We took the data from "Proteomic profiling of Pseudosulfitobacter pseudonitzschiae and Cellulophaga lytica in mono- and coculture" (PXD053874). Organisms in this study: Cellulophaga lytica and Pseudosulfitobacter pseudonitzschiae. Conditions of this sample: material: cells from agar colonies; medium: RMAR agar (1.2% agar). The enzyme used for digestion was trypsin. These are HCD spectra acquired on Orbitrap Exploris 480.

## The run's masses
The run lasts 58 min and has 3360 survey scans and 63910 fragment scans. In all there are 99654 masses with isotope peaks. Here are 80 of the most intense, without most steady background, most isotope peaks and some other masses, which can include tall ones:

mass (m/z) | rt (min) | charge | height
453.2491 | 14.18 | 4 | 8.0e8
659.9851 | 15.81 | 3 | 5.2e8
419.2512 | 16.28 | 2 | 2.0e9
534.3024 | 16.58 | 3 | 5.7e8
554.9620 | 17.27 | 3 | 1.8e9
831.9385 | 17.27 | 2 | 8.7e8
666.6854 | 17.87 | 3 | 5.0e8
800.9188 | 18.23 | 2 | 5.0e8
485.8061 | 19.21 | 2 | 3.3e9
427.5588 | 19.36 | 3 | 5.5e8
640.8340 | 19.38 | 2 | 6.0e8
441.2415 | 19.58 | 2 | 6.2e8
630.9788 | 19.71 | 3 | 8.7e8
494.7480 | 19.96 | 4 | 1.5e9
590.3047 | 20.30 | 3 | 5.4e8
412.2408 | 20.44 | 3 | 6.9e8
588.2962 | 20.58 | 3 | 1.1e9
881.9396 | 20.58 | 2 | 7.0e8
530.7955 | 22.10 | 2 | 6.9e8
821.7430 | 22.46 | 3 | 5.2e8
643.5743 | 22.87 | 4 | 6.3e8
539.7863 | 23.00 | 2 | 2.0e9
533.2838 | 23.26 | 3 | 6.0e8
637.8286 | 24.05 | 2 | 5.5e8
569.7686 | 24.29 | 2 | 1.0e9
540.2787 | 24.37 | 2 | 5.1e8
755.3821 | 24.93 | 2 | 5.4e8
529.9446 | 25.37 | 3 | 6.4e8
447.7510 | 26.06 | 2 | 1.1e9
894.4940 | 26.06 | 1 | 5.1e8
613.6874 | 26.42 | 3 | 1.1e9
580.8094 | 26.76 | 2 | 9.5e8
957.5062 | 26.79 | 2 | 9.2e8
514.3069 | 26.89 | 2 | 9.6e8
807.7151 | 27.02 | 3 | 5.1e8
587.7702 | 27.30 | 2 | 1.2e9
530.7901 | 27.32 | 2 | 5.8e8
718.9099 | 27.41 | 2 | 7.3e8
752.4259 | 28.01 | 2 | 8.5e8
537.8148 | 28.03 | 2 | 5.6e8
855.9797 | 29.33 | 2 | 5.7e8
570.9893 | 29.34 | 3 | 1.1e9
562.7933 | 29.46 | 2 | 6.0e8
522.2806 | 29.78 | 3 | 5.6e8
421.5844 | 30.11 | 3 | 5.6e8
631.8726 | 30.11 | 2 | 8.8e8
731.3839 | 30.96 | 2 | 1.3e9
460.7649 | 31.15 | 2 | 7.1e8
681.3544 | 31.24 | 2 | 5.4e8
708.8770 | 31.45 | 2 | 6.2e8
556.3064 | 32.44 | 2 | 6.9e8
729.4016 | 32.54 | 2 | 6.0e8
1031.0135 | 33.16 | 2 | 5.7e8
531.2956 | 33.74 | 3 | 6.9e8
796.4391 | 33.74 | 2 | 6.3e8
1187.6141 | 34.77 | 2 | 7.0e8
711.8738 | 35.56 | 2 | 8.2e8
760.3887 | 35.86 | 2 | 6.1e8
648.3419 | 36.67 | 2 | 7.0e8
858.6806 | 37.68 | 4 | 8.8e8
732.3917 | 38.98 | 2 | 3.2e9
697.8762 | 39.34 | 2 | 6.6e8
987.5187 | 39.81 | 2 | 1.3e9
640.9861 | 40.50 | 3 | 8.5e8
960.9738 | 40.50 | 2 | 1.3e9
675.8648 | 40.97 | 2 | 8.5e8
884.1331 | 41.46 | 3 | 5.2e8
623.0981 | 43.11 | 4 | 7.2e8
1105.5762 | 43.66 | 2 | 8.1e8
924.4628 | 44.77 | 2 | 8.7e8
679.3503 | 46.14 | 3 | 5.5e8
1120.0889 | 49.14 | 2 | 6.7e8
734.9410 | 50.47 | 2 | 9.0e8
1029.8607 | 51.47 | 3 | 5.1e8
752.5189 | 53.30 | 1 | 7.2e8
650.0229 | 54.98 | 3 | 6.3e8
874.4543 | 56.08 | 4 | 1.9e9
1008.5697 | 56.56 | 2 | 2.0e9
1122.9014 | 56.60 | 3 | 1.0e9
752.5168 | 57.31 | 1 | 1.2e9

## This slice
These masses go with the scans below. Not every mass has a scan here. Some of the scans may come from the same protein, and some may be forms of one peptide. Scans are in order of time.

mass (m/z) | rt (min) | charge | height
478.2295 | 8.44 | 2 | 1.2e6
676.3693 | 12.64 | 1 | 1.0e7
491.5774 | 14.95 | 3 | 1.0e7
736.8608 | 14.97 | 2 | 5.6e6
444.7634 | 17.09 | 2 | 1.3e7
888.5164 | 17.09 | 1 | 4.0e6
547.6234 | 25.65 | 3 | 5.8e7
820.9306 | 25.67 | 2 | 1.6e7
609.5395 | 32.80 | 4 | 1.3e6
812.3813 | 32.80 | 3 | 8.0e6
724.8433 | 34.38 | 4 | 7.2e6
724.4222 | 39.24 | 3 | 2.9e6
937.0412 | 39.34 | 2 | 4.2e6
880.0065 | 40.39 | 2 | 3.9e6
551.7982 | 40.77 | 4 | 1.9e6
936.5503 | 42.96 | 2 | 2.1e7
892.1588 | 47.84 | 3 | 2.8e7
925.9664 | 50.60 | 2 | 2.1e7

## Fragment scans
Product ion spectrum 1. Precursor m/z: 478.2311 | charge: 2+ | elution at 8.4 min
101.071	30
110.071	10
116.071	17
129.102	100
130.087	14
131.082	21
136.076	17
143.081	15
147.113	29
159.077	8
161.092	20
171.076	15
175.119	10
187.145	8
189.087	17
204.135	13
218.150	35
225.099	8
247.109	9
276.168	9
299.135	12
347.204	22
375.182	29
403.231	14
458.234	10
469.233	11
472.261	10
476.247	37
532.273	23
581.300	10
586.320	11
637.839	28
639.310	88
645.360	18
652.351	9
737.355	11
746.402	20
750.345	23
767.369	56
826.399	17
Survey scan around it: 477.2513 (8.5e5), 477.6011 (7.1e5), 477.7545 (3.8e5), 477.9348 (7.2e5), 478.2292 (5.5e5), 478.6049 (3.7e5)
Candidate: STQYEATR
How sure: 99%
Other contenders: none close
Fragment annotation:
101.071	30	imm Q
110.071	10	?
116.071	17	?
129.102	100	?
130.087	14	?
131.082	21	?
136.076	17	imm Y
143.081	15	?
147.113	29	?
159.077	8	?
161.092	20	a2
171.076	15	b2-18
175.119	10	y1
187.145	8	?
189.087	17	b2
204.135	13	?
218.150	35	?
225.099	8	?
247.109	9	?
276.168	9	y2
299.135	12	b3-18
347.204	22	y3
375.182	29	y6-18^2
403.231	14	?
458.234	10	y4-18
469.233	11	?
472.261	10	?
476.247	37	y4
532.273	23	?
581.300	10	?
586.320	11	?
637.839	28	?
639.310	88	y5
645.360	18	?
652.351	9	?
737.355	11	?
746.402	20	?
750.345	23	y6-17
767.369	56	y6
826.399	17	?
Likely also present: KEAEKVTIEAQGK/3 at m/z 477.60, with y1 147.113, y2 204.135, y4 403.231, y5 532.273, b5 586.320, y6 645.360, y7 746.402

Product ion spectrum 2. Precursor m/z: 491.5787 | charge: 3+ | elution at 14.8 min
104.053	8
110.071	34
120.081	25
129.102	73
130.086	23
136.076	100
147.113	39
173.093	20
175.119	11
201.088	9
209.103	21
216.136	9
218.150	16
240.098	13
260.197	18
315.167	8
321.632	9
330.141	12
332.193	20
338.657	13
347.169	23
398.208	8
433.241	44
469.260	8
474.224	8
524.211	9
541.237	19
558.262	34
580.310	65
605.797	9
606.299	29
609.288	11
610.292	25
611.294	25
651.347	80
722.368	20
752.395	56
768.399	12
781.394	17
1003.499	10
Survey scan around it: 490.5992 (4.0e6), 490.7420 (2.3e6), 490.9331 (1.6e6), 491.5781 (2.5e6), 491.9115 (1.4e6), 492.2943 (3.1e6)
Candidate: SKNNNYTAFTNAK
How sure: 99%
Other contenders: none close
Fragment annotation:
104.053	8	?
110.071	34	?
120.081	25	imm F
129.102	73	y1-18
130.086	23	y1-17
136.076	100	imm Y
147.113	39	y1
173.093	20	internal-TA
175.119	11	?
201.088	9	?
209.103	21	?
216.136	9	b2
218.150	16	y2
240.098	13	?
260.197	18	?
315.167	8	y3-17
321.632	9	?
330.141	12	?
332.193	20	y3
338.657	13	?
347.169	23	?
398.208	8	?
433.241	44	y4
469.260	8	?
474.224	8	?
524.211	9	?
541.237	19	b5-17
558.262	34	b5
580.310	65	y5
605.797	9	?
606.299	29	?
609.288	11	?
610.292	25	?
611.294	25	?
651.347	80	y6
722.368	20	?
752.395	56	y7
768.399	12	?
781.394	17	?
1003.499	10	?

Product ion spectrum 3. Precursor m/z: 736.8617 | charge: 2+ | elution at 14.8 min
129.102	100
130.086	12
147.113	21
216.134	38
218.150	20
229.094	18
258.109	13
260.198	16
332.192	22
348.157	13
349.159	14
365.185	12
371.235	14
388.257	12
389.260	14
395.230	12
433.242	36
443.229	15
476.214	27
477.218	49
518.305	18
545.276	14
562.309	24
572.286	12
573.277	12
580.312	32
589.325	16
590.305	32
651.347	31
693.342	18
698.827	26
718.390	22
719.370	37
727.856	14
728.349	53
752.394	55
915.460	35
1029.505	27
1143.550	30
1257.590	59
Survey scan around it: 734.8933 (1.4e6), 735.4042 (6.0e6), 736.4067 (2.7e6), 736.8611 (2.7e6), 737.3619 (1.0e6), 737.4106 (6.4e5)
Same neutral mass as scan 2, at another charge and at about the same time. The peaks in common include scan 2's b2, y1, y2, y3, y4, y5, y6 and y7.
Candidate: SKNNNYTAFTNAK
How sure: 99%
Other contenders: none close
Fragment annotation:
129.102	100	y1-18
130.086	12	y1-17
147.113	21	y1
216.134	38	b2
218.150	20	y2
229.094	18	internal-NN
258.109	13	?
260.198	16	?
332.192	22	y3
348.157	13	?
349.159	14	?
365.185	12	?
371.235	14	?
388.257	12	?
389.260	14	?
395.230	12	?
433.242	36	y4
443.229	15	?
476.214	27	?
477.218	49	?
518.305	18	?
545.276	14	?
562.309	24	y5-18
572.286	12	y10^2
573.277	12	?
580.312	32	y5
589.325	16	?
590.305	32	?
651.347	31	y6
693.342	18	y12^2
698.827	26	?
718.390	22	?
719.370	37	?
727.856	14	parent-18^2
728.349	53	parent-17^2
752.394	55	y7
915.460	35	y8
1029.505	27	y9
1143.550	30	y10
1257.590	59	y11

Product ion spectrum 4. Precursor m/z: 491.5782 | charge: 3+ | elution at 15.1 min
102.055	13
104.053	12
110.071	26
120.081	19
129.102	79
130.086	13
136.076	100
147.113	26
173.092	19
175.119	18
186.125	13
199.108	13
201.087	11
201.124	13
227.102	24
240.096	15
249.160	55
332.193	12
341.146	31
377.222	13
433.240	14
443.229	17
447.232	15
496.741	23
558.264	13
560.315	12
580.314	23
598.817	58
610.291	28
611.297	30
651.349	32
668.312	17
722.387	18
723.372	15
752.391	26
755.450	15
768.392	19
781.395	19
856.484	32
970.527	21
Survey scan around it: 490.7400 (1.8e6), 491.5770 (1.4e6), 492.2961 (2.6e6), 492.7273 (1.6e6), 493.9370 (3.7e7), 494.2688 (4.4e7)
The same precursor as scan 2 and at about the same time. Shared peaks include that scan's b5, y1, y3, y4, y5, y6 and y7.
Candidate: SKNNNYTAFTNAK
How sure: 99%
Other contenders: none close
Fragment annotation:
102.055	13	?
104.053	12	?
110.071	26	?
120.081	19	imm F
129.102	79	y1-18
130.086	13	y1-17
136.076	100	imm Y
147.113	26	y1
173.092	19	?
175.119	18	?
186.125	13	?
199.108	13	b2-17
201.087	11	?
201.124	13	y2-17
227.102	24	?
240.096	15	?
249.160	55	?
332.193	12	y3
341.146	31	?
377.222	13	?
433.240	14	y4
443.229	17	?
447.232	15	?
496.741	23	?
558.264	13	b5
560.315	12	?
580.314	23	y5
598.817	58	?
610.291	28	?
611.297	30	?
651.349	32	y6
668.312	17	?
722.387	18	?
723.372	15	?
752.391	26	y7
755.450	15	?
768.392	19	?
781.395	19	?
856.484	32	?
970.527	21	?

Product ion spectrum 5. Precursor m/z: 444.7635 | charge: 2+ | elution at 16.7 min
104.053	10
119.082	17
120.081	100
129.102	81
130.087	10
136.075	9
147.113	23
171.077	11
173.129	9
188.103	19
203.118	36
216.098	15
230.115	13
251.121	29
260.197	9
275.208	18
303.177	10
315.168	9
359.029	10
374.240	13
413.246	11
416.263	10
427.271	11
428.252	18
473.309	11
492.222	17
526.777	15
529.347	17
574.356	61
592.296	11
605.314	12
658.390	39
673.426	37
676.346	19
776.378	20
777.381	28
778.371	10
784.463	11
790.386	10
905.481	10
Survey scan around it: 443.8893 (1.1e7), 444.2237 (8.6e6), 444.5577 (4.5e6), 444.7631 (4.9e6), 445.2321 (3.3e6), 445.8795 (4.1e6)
Candidate: NTVTVNLK
How sure: 99%
Other contenders: none close
Fragment annotation:
104.053	10	?
119.082	17	?
120.081	100	?
129.102	81	y1-18
130.087	10	y1-17
136.075	9	?
147.113	23	y1
171.077	11	?
173.129	9	?
188.103	19	a2
203.118	36	?
216.098	15	b2
230.115	13	?
251.121	29	?
260.197	9	y2
275.208	18	?
303.177	10	?
315.168	9	b3
359.029	10	?
374.240	13	y3
413.246	11	?
416.263	10	?
427.271	11	?
428.252	18	internal-TVNL
473.309	11	y4
492.222	17	?
526.777	15	?
529.347	17	?
574.356	61	y5
592.296	11	?
605.314	12	?
658.390	39	?
673.426	37	y6
676.346	19	?
776.378	20	?
777.381	28	?
778.371	10	?
784.463	11	?
790.386	10	?
905.481	10	?
Likely also present: TQELLGAR/2 at m/z 444.25, with b2 230.115, y3 303.177, y4 416.263, y5 529.347, y6 658.390

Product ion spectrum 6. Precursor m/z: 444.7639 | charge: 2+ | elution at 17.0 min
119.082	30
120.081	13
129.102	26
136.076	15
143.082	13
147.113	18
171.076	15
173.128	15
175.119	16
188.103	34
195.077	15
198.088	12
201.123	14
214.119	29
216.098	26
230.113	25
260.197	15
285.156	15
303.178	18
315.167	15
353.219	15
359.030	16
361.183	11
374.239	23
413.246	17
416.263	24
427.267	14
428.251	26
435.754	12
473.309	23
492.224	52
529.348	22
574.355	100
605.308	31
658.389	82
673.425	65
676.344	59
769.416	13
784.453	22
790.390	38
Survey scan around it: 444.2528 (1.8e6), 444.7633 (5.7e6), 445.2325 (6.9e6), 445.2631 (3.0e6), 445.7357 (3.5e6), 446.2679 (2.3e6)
The same precursor as scan 5 and at about the same time. Recurring here: that scan's b2, b3, y1, y2, y3, y4, y5 and y6.
Candidate: NTVTVNLK
How sure: 99%
Other contenders: none close
Fragment annotation:
119.082	30	?
120.081	13	?
129.102	26	y1-18
136.076	15	?
143.082	13	?
147.113	18	y1
171.076	15	?
173.128	15	?
175.119	16	?
188.103	34	a2
195.077	15	?
198.088	12	b2-18
201.123	14	?
214.119	29	?
216.098	26	b2
230.113	25	?
260.197	15	y2
285.156	15	?
303.178	18	?
315.167	15	b3
353.219	15	?
359.030	16	?
361.183	11	?
374.239	23	y3
413.246	17	?
416.263	24	?
427.267	14	?
428.251	26	internal-TVNL
435.754	12	parent-18^2
473.309	23	y4
492.224	52	?
529.348	22	?
574.355	100	y5
605.308	31	?
658.389	82	?
673.425	65	y6
676.344	59	?
769.416	13	?
784.453	22	?
790.390	38	?
Likely also present: VNALMEGR/2 at m/z 445.23, with y1 175.119, b2 214.119, b3 285.156, y3 361.183, y4 492.224, y5 605.308, y6 676.344, y7 790.390

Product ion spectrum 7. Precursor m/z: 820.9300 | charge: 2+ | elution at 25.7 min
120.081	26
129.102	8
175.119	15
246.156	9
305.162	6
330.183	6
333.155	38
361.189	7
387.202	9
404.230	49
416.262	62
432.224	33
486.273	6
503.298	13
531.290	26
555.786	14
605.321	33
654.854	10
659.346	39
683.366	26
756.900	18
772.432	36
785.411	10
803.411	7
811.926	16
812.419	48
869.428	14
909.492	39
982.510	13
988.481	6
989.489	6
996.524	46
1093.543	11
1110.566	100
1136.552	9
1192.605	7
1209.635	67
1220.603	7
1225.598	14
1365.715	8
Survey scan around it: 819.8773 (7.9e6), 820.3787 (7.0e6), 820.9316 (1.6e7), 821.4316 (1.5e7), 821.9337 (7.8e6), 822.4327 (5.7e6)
Candidate: AGFGVVNSHIQDGIAR
How sure: 99%
Other contenders: none close
Fragment annotation:
120.081	26	imm F
129.102	8	?
175.119	15	y1
246.156	9	y2
305.162	6	a4
330.183	6	?
333.155	38	b4
361.189	7	internal-GFGV
387.202	9	?
404.230	49	a5
416.262	62	y4
432.224	33	b5
486.273	6	?
503.298	13	a6
531.290	26	b6
555.786	14	b11^2
605.321	33	y11^2
654.854	10	y12^2
659.346	39	y6
683.366	26	y13^2
756.900	18	y14^2
772.432	36	y7
785.411	10	y15^2
803.411	7	?
811.926	16	parent-18^2
812.419	48	parent-17^2
869.428	14	b9
909.492	39	y8
982.510	13	b10
988.481	6	?
989.489	6	?
996.524	46	y9
1093.543	11	b11-17
1110.566	100	b11
1136.552	9	?
1192.605	7	y11-17
1209.635	67	y11
1220.603	7	?
1225.598	14	b12
1365.715	8	y13

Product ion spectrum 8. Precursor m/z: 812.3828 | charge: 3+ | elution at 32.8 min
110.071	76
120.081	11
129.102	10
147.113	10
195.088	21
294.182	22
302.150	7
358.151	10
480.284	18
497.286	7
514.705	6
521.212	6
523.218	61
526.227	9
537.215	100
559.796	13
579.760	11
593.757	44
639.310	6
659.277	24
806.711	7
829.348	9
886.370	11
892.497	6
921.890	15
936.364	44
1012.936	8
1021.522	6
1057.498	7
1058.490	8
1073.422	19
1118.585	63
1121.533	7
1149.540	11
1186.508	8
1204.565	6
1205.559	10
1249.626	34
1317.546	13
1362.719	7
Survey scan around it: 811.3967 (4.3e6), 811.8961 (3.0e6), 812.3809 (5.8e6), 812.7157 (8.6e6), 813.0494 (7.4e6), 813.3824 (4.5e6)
Candidate: HGYYWNDHIMPENNAISVFK
How sure: 99%
Other contenders: none close
Fragment annotation:
110.071	76	imm H
120.081	11	imm F
129.102	10	y1-18
147.113	10	y1
195.088	21	b2
294.182	22	y2
302.150	7	?
358.151	10	b3
480.284	18	y4
497.286	7	?
514.705	6	?
521.212	6	b4
523.218	61	?
526.227	9	internal-PENNA
537.215	100	b8^2
559.796	13	y10^2
579.760	11	?
593.757	44	b9^2
639.310	6	internal-PENNAI
659.277	24	b10^2
806.711	7	parent-17^3
829.348	9	b13^2
886.370	11	b14^2
892.497	6	y8
921.890	15	b15^2
936.364	44	b7
1012.936	8	b17-18^2
1021.522	6	?
1057.498	7	?
1058.490	8	?
1073.422	19	b8
1118.585	63	y10
1121.533	7	?
1149.540	11	y19^2
1186.508	8	b9
1204.565	6	?
1205.559	10	?
1249.626	34	y11
1317.546	13	b10
1362.719	7	y12

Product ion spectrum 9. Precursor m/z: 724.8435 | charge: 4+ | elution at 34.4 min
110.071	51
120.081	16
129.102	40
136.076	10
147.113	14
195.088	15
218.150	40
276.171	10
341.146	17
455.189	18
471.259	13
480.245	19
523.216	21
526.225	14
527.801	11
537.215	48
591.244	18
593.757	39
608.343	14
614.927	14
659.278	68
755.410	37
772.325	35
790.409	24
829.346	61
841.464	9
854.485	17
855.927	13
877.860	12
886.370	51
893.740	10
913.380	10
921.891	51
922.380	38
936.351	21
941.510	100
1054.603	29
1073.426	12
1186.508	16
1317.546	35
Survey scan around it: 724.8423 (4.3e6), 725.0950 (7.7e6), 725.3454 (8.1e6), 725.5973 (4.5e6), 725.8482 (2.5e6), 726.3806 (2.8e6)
Against scan 8, the neutral mass is about 461.22 Da heavier. Recurring here: that scan's b9, b9^2, b10, b10^2, b13^2, b14^2, b15^2 and y1. Shifted by that mass, divided by the ion's charge: that scan's y2 to 755.410 (y6 here), y4 to 941.510 (y8 here), y10^2 to 790.409 (y14^2 here).
Candidate: HGYYWNDHIMPENNAISVFKFDAK
How sure: 99%
Other contenders: none close
Fragment annotation:
110.071	51	imm H
120.081	16	imm F
129.102	40	y1-18
136.076	10	imm Y
147.113	14	y1
195.088	15	b2
218.150	40	y2
276.171	10	internal-FK
341.146	17	internal-PEN
455.189	18	internal-PENN
471.259	13	y8^2
480.245	19	y4
523.216	21	?
526.225	14	internal-PENNA
527.801	11	y9^2
537.215	48	b8^2
591.244	18	b14^3
593.757	39	b9^2
608.343	14	y5
614.927	14	b15^3
659.278	68	b10^2
755.410	37	y6
772.325	35	b12^2
790.409	24	y14^2
829.346	61	b13^2
841.464	9	?
854.485	17	y7
855.927	13	y15^2
877.860	12	b14-17^2
886.370	51	b14^2
893.740	10	b22^3
913.380	10	b15-17^2
921.891	51	b15^2
922.380	38	?
936.351	21	?
941.510	100	y8
1054.603	29	y9
1073.426	12	b8
1186.508	16	b9
1317.546	35	b10

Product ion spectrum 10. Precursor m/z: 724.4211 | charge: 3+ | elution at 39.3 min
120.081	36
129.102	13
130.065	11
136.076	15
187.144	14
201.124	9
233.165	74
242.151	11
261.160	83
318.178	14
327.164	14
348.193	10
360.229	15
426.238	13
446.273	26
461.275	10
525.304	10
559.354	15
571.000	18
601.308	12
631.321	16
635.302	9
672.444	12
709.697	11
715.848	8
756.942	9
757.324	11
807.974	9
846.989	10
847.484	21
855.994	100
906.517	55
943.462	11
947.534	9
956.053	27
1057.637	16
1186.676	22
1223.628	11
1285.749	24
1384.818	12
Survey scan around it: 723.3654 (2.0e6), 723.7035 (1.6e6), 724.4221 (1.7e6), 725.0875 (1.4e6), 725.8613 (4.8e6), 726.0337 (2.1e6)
Candidate: IFVTPTQVVENGTLLIKNGK
How sure: 99%
Other contenders: none close
Fragment annotation:
120.081	36	imm F
129.102	13	y1-18
130.065	11	?
136.076	15	?
187.144	14	?
201.124	9	internal-VT
233.165	74	a2
242.151	11	?
261.160	83	b2
318.178	14	y3
327.164	14	internal-PTQ
348.193	10	internal-FVT
360.229	15	b3
426.238	13	internal-PTQV
446.273	26	y4
461.275	10	b4
525.304	10	internal-PTQVV
559.354	15	y5
571.000	18	?
601.308	12	?
631.321	16	?
635.302	9	?
672.444	12	y6
709.697	11	?
715.848	8	?
756.942	9	y14^2
757.324	11	?
807.974	9	?
846.989	10	y16-18^2
847.484	21	y16-17^2
855.994	100	y16^2
906.517	55	y17^2
943.462	11	?
947.534	9	y18-17^2
956.053	27	y18^2
1057.637	16	y10
1186.676	22	y11
1223.628	11	?
1285.749	24	y12
1384.818	12	y13

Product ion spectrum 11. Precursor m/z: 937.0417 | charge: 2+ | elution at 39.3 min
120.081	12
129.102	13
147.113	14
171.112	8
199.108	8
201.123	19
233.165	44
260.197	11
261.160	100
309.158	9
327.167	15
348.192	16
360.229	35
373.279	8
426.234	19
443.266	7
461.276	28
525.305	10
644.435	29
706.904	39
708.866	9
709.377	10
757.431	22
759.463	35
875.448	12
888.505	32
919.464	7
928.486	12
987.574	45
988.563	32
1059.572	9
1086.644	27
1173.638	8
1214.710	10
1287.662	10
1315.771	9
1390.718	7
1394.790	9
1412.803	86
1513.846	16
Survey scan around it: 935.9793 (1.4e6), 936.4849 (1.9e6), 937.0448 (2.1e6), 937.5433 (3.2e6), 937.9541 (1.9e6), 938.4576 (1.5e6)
Compared with scan 10, this peptide measures about 298.17 Da lighter. The peaks in common include scan 10's b2, b3 and b4. Shifted by that mass, divided by the ion's charge: that scan's y10 to 759.463 (y7 here), y11 to 888.505 (y8 here), y12 to 987.574 (y9 here), y13 to 1086.644 (y10 here), y16^2 to 706.904 (y13^2 here).
Candidate: IFVTPTQVVEN(deam)GTLLIK
How sure: 99%
Other contenders: none close
Fragment annotation:
120.081	12	imm F
129.102	13	y1-18
147.113	14	y1
171.112	8	internal-TP-28
199.108	8	internal-TP
201.123	19	internal-VT
233.165	44	a2
260.197	11	y2
261.160	100	b2
309.158	9	internal-PTQ-18
327.167	15	internal-PTQ
348.192	16	internal-FVT
360.229	35	b3
373.279	8	y3
426.234	19	internal-PTQV
443.266	7	b4-18
461.276	28	b4
525.305	10	internal-PTQVV
644.435	29	y6
706.904	39	y13^2
708.866	9	?
709.377	10	?
757.431	22	y14^2
759.463	35	y7
875.448	12	?
888.505	32	y8
919.464	7	?
928.486	12	?
987.574	45	y9
988.563	32	?
1059.572	9	?
1086.644	27	y10
1173.638	8	?
1214.710	10	y11
1287.662	10	?
1315.771	9	?
1390.718	7	?
1394.790	9	y13-18
1412.803	86	y13
1513.846	16	y14

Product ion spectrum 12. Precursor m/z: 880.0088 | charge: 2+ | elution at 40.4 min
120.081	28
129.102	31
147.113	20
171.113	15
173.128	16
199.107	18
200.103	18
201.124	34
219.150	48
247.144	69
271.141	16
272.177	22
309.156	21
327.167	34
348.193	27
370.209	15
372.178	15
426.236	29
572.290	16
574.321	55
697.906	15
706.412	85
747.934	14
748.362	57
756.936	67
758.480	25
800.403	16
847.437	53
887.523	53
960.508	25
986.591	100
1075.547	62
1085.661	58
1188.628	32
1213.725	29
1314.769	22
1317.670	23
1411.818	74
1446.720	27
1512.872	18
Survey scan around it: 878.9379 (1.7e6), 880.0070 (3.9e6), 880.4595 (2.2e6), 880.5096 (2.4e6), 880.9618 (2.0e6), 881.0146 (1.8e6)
Candidate: FVTPTQVVENGTLLIK
How sure: 99%
Other contenders: none close
Fragment annotation:
120.081	28	imm F
129.102	31	y1-18
147.113	20	y1
171.113	15	internal-TP-28
173.128	16	internal-VT-28
199.107	18	internal-TP
200.103	18	?
201.124	34	internal-VT
219.150	48	a2
247.144	69	b2
271.141	16	?
272.177	22	?
309.156	21	internal-PTQ-18
327.167	34	internal-PTQ
348.193	27	b3
370.209	15	?
372.178	15	?
426.236	29	internal-PTQV
572.290	16	?
574.321	55	?
697.906	15	y13-17^2
706.412	85	y13^2
747.934	14	y14-18^2
748.362	57	?
756.936	67	y14^2
758.480	25	y7
800.403	16	?
847.437	53	?
887.523	53	y8
960.508	25	?
986.591	100	y9
1075.547	62	?
1085.661	58	y10
1188.628	32	?
1213.725	29	y11
1314.769	22	y12
1317.670	23	?
1411.818	74	y13
1446.720	27	?
1512.872	18	y14

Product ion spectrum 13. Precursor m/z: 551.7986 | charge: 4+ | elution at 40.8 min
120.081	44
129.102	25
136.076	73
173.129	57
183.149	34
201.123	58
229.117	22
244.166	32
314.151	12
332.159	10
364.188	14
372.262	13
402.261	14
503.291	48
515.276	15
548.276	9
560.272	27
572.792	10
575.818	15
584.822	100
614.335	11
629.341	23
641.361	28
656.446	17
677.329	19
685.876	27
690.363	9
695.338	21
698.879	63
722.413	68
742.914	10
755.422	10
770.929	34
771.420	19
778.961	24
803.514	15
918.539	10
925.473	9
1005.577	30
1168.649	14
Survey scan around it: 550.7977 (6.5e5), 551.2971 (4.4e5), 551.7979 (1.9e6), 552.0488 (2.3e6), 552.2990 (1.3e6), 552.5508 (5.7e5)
Candidate: SIYPSFIDIYSDFGVKKPK
How sure: 99%
Other contenders: none close
Fragment annotation:
120.081	44	imm F
129.102	25	y1-18
136.076	73	imm Y
173.129	57	a2
183.149	34	?
201.123	58	b2
229.117	22	internal-ID
244.166	32	y2
314.151	12	internal-PSF-18
332.159	10	internal-PSF
364.188	14	b3
372.262	13	y3
402.261	14	y7^2
503.291	48	y9^2
515.276	15	?
548.276	9	b5
560.272	27	internal-PSFID
572.792	10	?
575.818	15	y10-18^2
584.822	100	y10^2
614.335	11	y16^3
629.341	23	?
641.361	28	y11^2
656.446	17	y6
677.329	19	b6-18
685.876	27	?
690.363	9	y12-17^2
695.338	21	b6
698.879	63	y12^2
722.413	68	?
742.914	10	?
755.422	10	y13^2
770.929	34	?
771.420	19	?
778.961	24	?
803.514	15	y7
918.539	10	y8
925.473	9	?
1005.577	30	y9
1168.649	14	y10

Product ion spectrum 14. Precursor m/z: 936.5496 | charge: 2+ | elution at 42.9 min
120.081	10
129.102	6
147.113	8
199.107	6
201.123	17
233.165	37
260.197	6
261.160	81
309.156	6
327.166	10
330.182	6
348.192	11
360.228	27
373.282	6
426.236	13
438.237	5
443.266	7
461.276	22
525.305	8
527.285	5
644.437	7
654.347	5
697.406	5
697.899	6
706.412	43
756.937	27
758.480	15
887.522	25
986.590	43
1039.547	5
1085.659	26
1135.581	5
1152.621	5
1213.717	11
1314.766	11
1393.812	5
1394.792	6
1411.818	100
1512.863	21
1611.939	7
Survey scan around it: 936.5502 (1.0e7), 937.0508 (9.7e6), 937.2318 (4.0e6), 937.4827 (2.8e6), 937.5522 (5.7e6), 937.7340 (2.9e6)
Compared with scan 11, this peptide measures about 0.98 Da lighter. The peaks in common include that scan's b2, b3, b4, y1, y2, y3 and y6. Moved by the same mass: scan 11's y7 to 758.480, y8 to 887.522, y9 to 986.590, y10 to 1085.659, y11 to 1213.717.
Candidate: IFVTPTQVVENGTLLIK
How sure: 99%
Other contenders: none close
Fragment annotation:
120.081	10	imm F
129.102	6	y1-18
147.113	8	y1
199.107	6	internal-TP
201.123	17	internal-VT
233.165	37	a2
260.197	6	y2
261.160	81	b2
309.156	6	internal-PTQ-18
327.166	10	internal-PTQ
330.182	6	internal-FVT-18
348.192	11	internal-FVT
360.228	27	b3
373.282	6	y3
426.236	13	internal-PTQV
438.237	5	?
443.266	7	b4-18
461.276	22	b4
525.305	8	internal-PTQVV
527.285	5	?
644.437	7	y6
654.347	5	internal-PTQVVE
697.406	5	y13-18^2
697.899	6	y13-17^2
706.412	43	y13^2
756.937	27	y14^2
758.480	15	y7
887.522	25	y8
986.590	43	y9
1039.547	5	?
1085.659	26	y10
1135.581	5	?
1152.621	5	?
1213.717	11	y11
1314.766	11	y12
1393.812	5	y13-18
1394.792	6	y13-17
1411.818	100	y13
1512.863	21	y14
1611.939	7	y15

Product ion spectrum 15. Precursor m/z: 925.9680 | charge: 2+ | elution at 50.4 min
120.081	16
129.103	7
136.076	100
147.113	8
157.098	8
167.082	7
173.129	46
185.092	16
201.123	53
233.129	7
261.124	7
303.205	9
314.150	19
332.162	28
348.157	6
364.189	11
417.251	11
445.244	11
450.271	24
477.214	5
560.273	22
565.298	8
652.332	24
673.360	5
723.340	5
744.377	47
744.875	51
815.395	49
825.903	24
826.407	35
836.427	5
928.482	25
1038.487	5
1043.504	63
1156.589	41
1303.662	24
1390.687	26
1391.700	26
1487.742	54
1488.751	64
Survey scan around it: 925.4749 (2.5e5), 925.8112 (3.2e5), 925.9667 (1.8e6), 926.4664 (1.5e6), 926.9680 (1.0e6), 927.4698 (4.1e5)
Relative to scan 13, the neutral mass is about 353.24 Da lighter. Shared peaks include that scan's b2 and b3. Shifted by that mass: scan 13's y6 to 303.205 (y3 here), y7 to 450.271 (y4 here), y8 to 565.298 (y5 here), y9 to 652.332 (y6 here), y10 to 815.395 (y7 here).
Candidate: SIYPSFIDIYSDFGVK
How sure: 99%
Other contenders: none close
Fragment annotation:
120.081	16	imm F
129.103	7	y1-18
136.076	100	imm Y
147.113	8	y1
157.098	8	internal-GV
167.082	7	internal-PS-18
173.129	46	a2
185.092	16	internal-PS
201.123	53	b2
233.129	7	internal-YP-28
261.124	7	internal-YP
303.205	9	y3
314.150	19	internal-PSF-18
332.162	28	internal-PSF
348.157	6	internal-YPS
364.189	11	b3
417.251	11	?
445.244	11	internal-PSFI
450.271	24	y4
477.214	5	?
560.273	22	internal-PSFID
565.298	8	y5
652.332	24	y6
673.360	5	internal-PSFIDI
723.340	5	?
744.377	47	y13^2
744.875	51	y13^2 M+1
815.395	49	y7
825.903	24	y14^2
826.407	35	y14^2 M+1
836.427	5	?
928.482	25	y8
1038.487	5	?
1043.504	63	y9
1156.589	41	y10
1303.662	24	y11
1390.687	26	y12
1391.700	26	y12 M+1
1487.742	54	y13
1488.751	64	y13 M+1

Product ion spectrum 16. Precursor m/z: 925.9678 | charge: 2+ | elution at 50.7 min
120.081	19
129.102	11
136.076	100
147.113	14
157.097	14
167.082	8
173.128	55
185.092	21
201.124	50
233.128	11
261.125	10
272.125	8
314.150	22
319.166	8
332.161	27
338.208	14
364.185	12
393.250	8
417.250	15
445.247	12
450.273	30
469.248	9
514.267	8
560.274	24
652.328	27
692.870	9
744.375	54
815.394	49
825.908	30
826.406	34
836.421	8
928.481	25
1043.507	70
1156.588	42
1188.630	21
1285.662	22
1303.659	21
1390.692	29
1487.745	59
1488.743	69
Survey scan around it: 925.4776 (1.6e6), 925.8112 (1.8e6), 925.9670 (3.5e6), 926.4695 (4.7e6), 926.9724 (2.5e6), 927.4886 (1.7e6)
The same precursor as scan 15 and at about the same time. Recurring here: scan 15's y8, y9, y10, y11, y12, y13, y13^2 and y14^2.
Candidate: SIYPSFIDIYSDFGVK
How sure: 99%
Other contenders: none close
Fragment annotation:
120.081	19	imm F
129.102	11	y1-18
136.076	100	imm Y
147.113	14	y1
157.097	14	internal-GV
167.082	8	internal-PS-18
173.128	55	a2
185.092	21	internal-PS
201.124	50	b2
233.128	11	internal-YP-28
261.125	10	internal-YP
272.125	8	?
314.150	22	internal-PSF-18
319.166	8	?
332.161	27	internal-PSF
338.208	14	?
364.185	12	b3
393.250	8	?
417.250	15	?
445.247	12	internal-PSFI
450.273	30	y4
469.248	9	?
514.267	8	?
560.274	24	internal-PSFID
652.328	27	y6
692.870	9	?
744.375	54	y13^2
815.394	49	y7
825.908	30	y14^2
826.406	34	y14^2 M+1
836.421	8	?
928.481	25	y8
1043.507	70	y9
1156.588	42	y10
1188.630	21	?
1285.662	22	?
1303.659	21	y11
1390.692	29	y12
1487.745	59	y13
1488.743	69	y13 M+1

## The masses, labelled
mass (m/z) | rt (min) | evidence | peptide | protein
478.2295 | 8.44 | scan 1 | STQYEATR | Amidohydrolase (F0RH69)
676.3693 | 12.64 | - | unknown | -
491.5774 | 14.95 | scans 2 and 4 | SKNNNYTAFTNAK | Amidohydrolase (F0RH69)
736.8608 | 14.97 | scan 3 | SKNNNYTAFTNAK | Amidohydrolase (F0RH69)
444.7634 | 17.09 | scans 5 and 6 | NTVTVNLK | Amidohydrolase (F0RH69)
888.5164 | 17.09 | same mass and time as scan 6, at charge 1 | NTVTVNLK | Amidohydrolase (F0RH69)
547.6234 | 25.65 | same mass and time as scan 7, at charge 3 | AGFGVVNSHIQDGIAR | Amidohydrolase (F0RH69)
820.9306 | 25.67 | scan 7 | AGFGVVNSHIQDGIAR | Amidohydrolase (F0RH69)
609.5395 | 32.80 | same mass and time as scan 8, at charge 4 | HGYYWNDHIMPENNAISVFK | Amidohydrolase (F0RH69)
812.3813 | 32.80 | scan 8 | HGYYWNDHIMPENNAISVFK | Amidohydrolase (F0RH69)
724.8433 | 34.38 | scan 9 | HGYYWNDHIMPENNAISVFKFDAK | Amidohydrolase (F0RH69)
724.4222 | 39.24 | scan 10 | IFVTPTQVVENGTLLIKNGK | Amidohydrolase (F0RH69)
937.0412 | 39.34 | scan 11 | IFVTPTQVVEN(deam)GTLLIK | Amidohydrolase (F0RH69)
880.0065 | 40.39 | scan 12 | FVTPTQVVENGTLLIK | Amidohydrolase (F0RH69)
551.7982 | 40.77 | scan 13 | SIYPSFIDIYSDFGVKKPK | Amidohydrolase (F0RH69)
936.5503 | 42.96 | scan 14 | IFVTPTQVVENGTLLIK | Amidohydrolase (F0RH69)
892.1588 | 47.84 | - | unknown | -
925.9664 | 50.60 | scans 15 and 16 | SIYPSFIDIYSDFGVK | Amidohydrolase (F0RH69)

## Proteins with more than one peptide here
- Scans 1, 2, 3, 4, 5, 6, 7, 8, 9, 10, 11, 12, 13, 14, 15 and 16: 11 peptides of Amidohydrolase (Celly_0272, F0RH69). These scans cover residues 31-63, 76-83, 86-104, 110-141 and 149-164 of its 985 residues.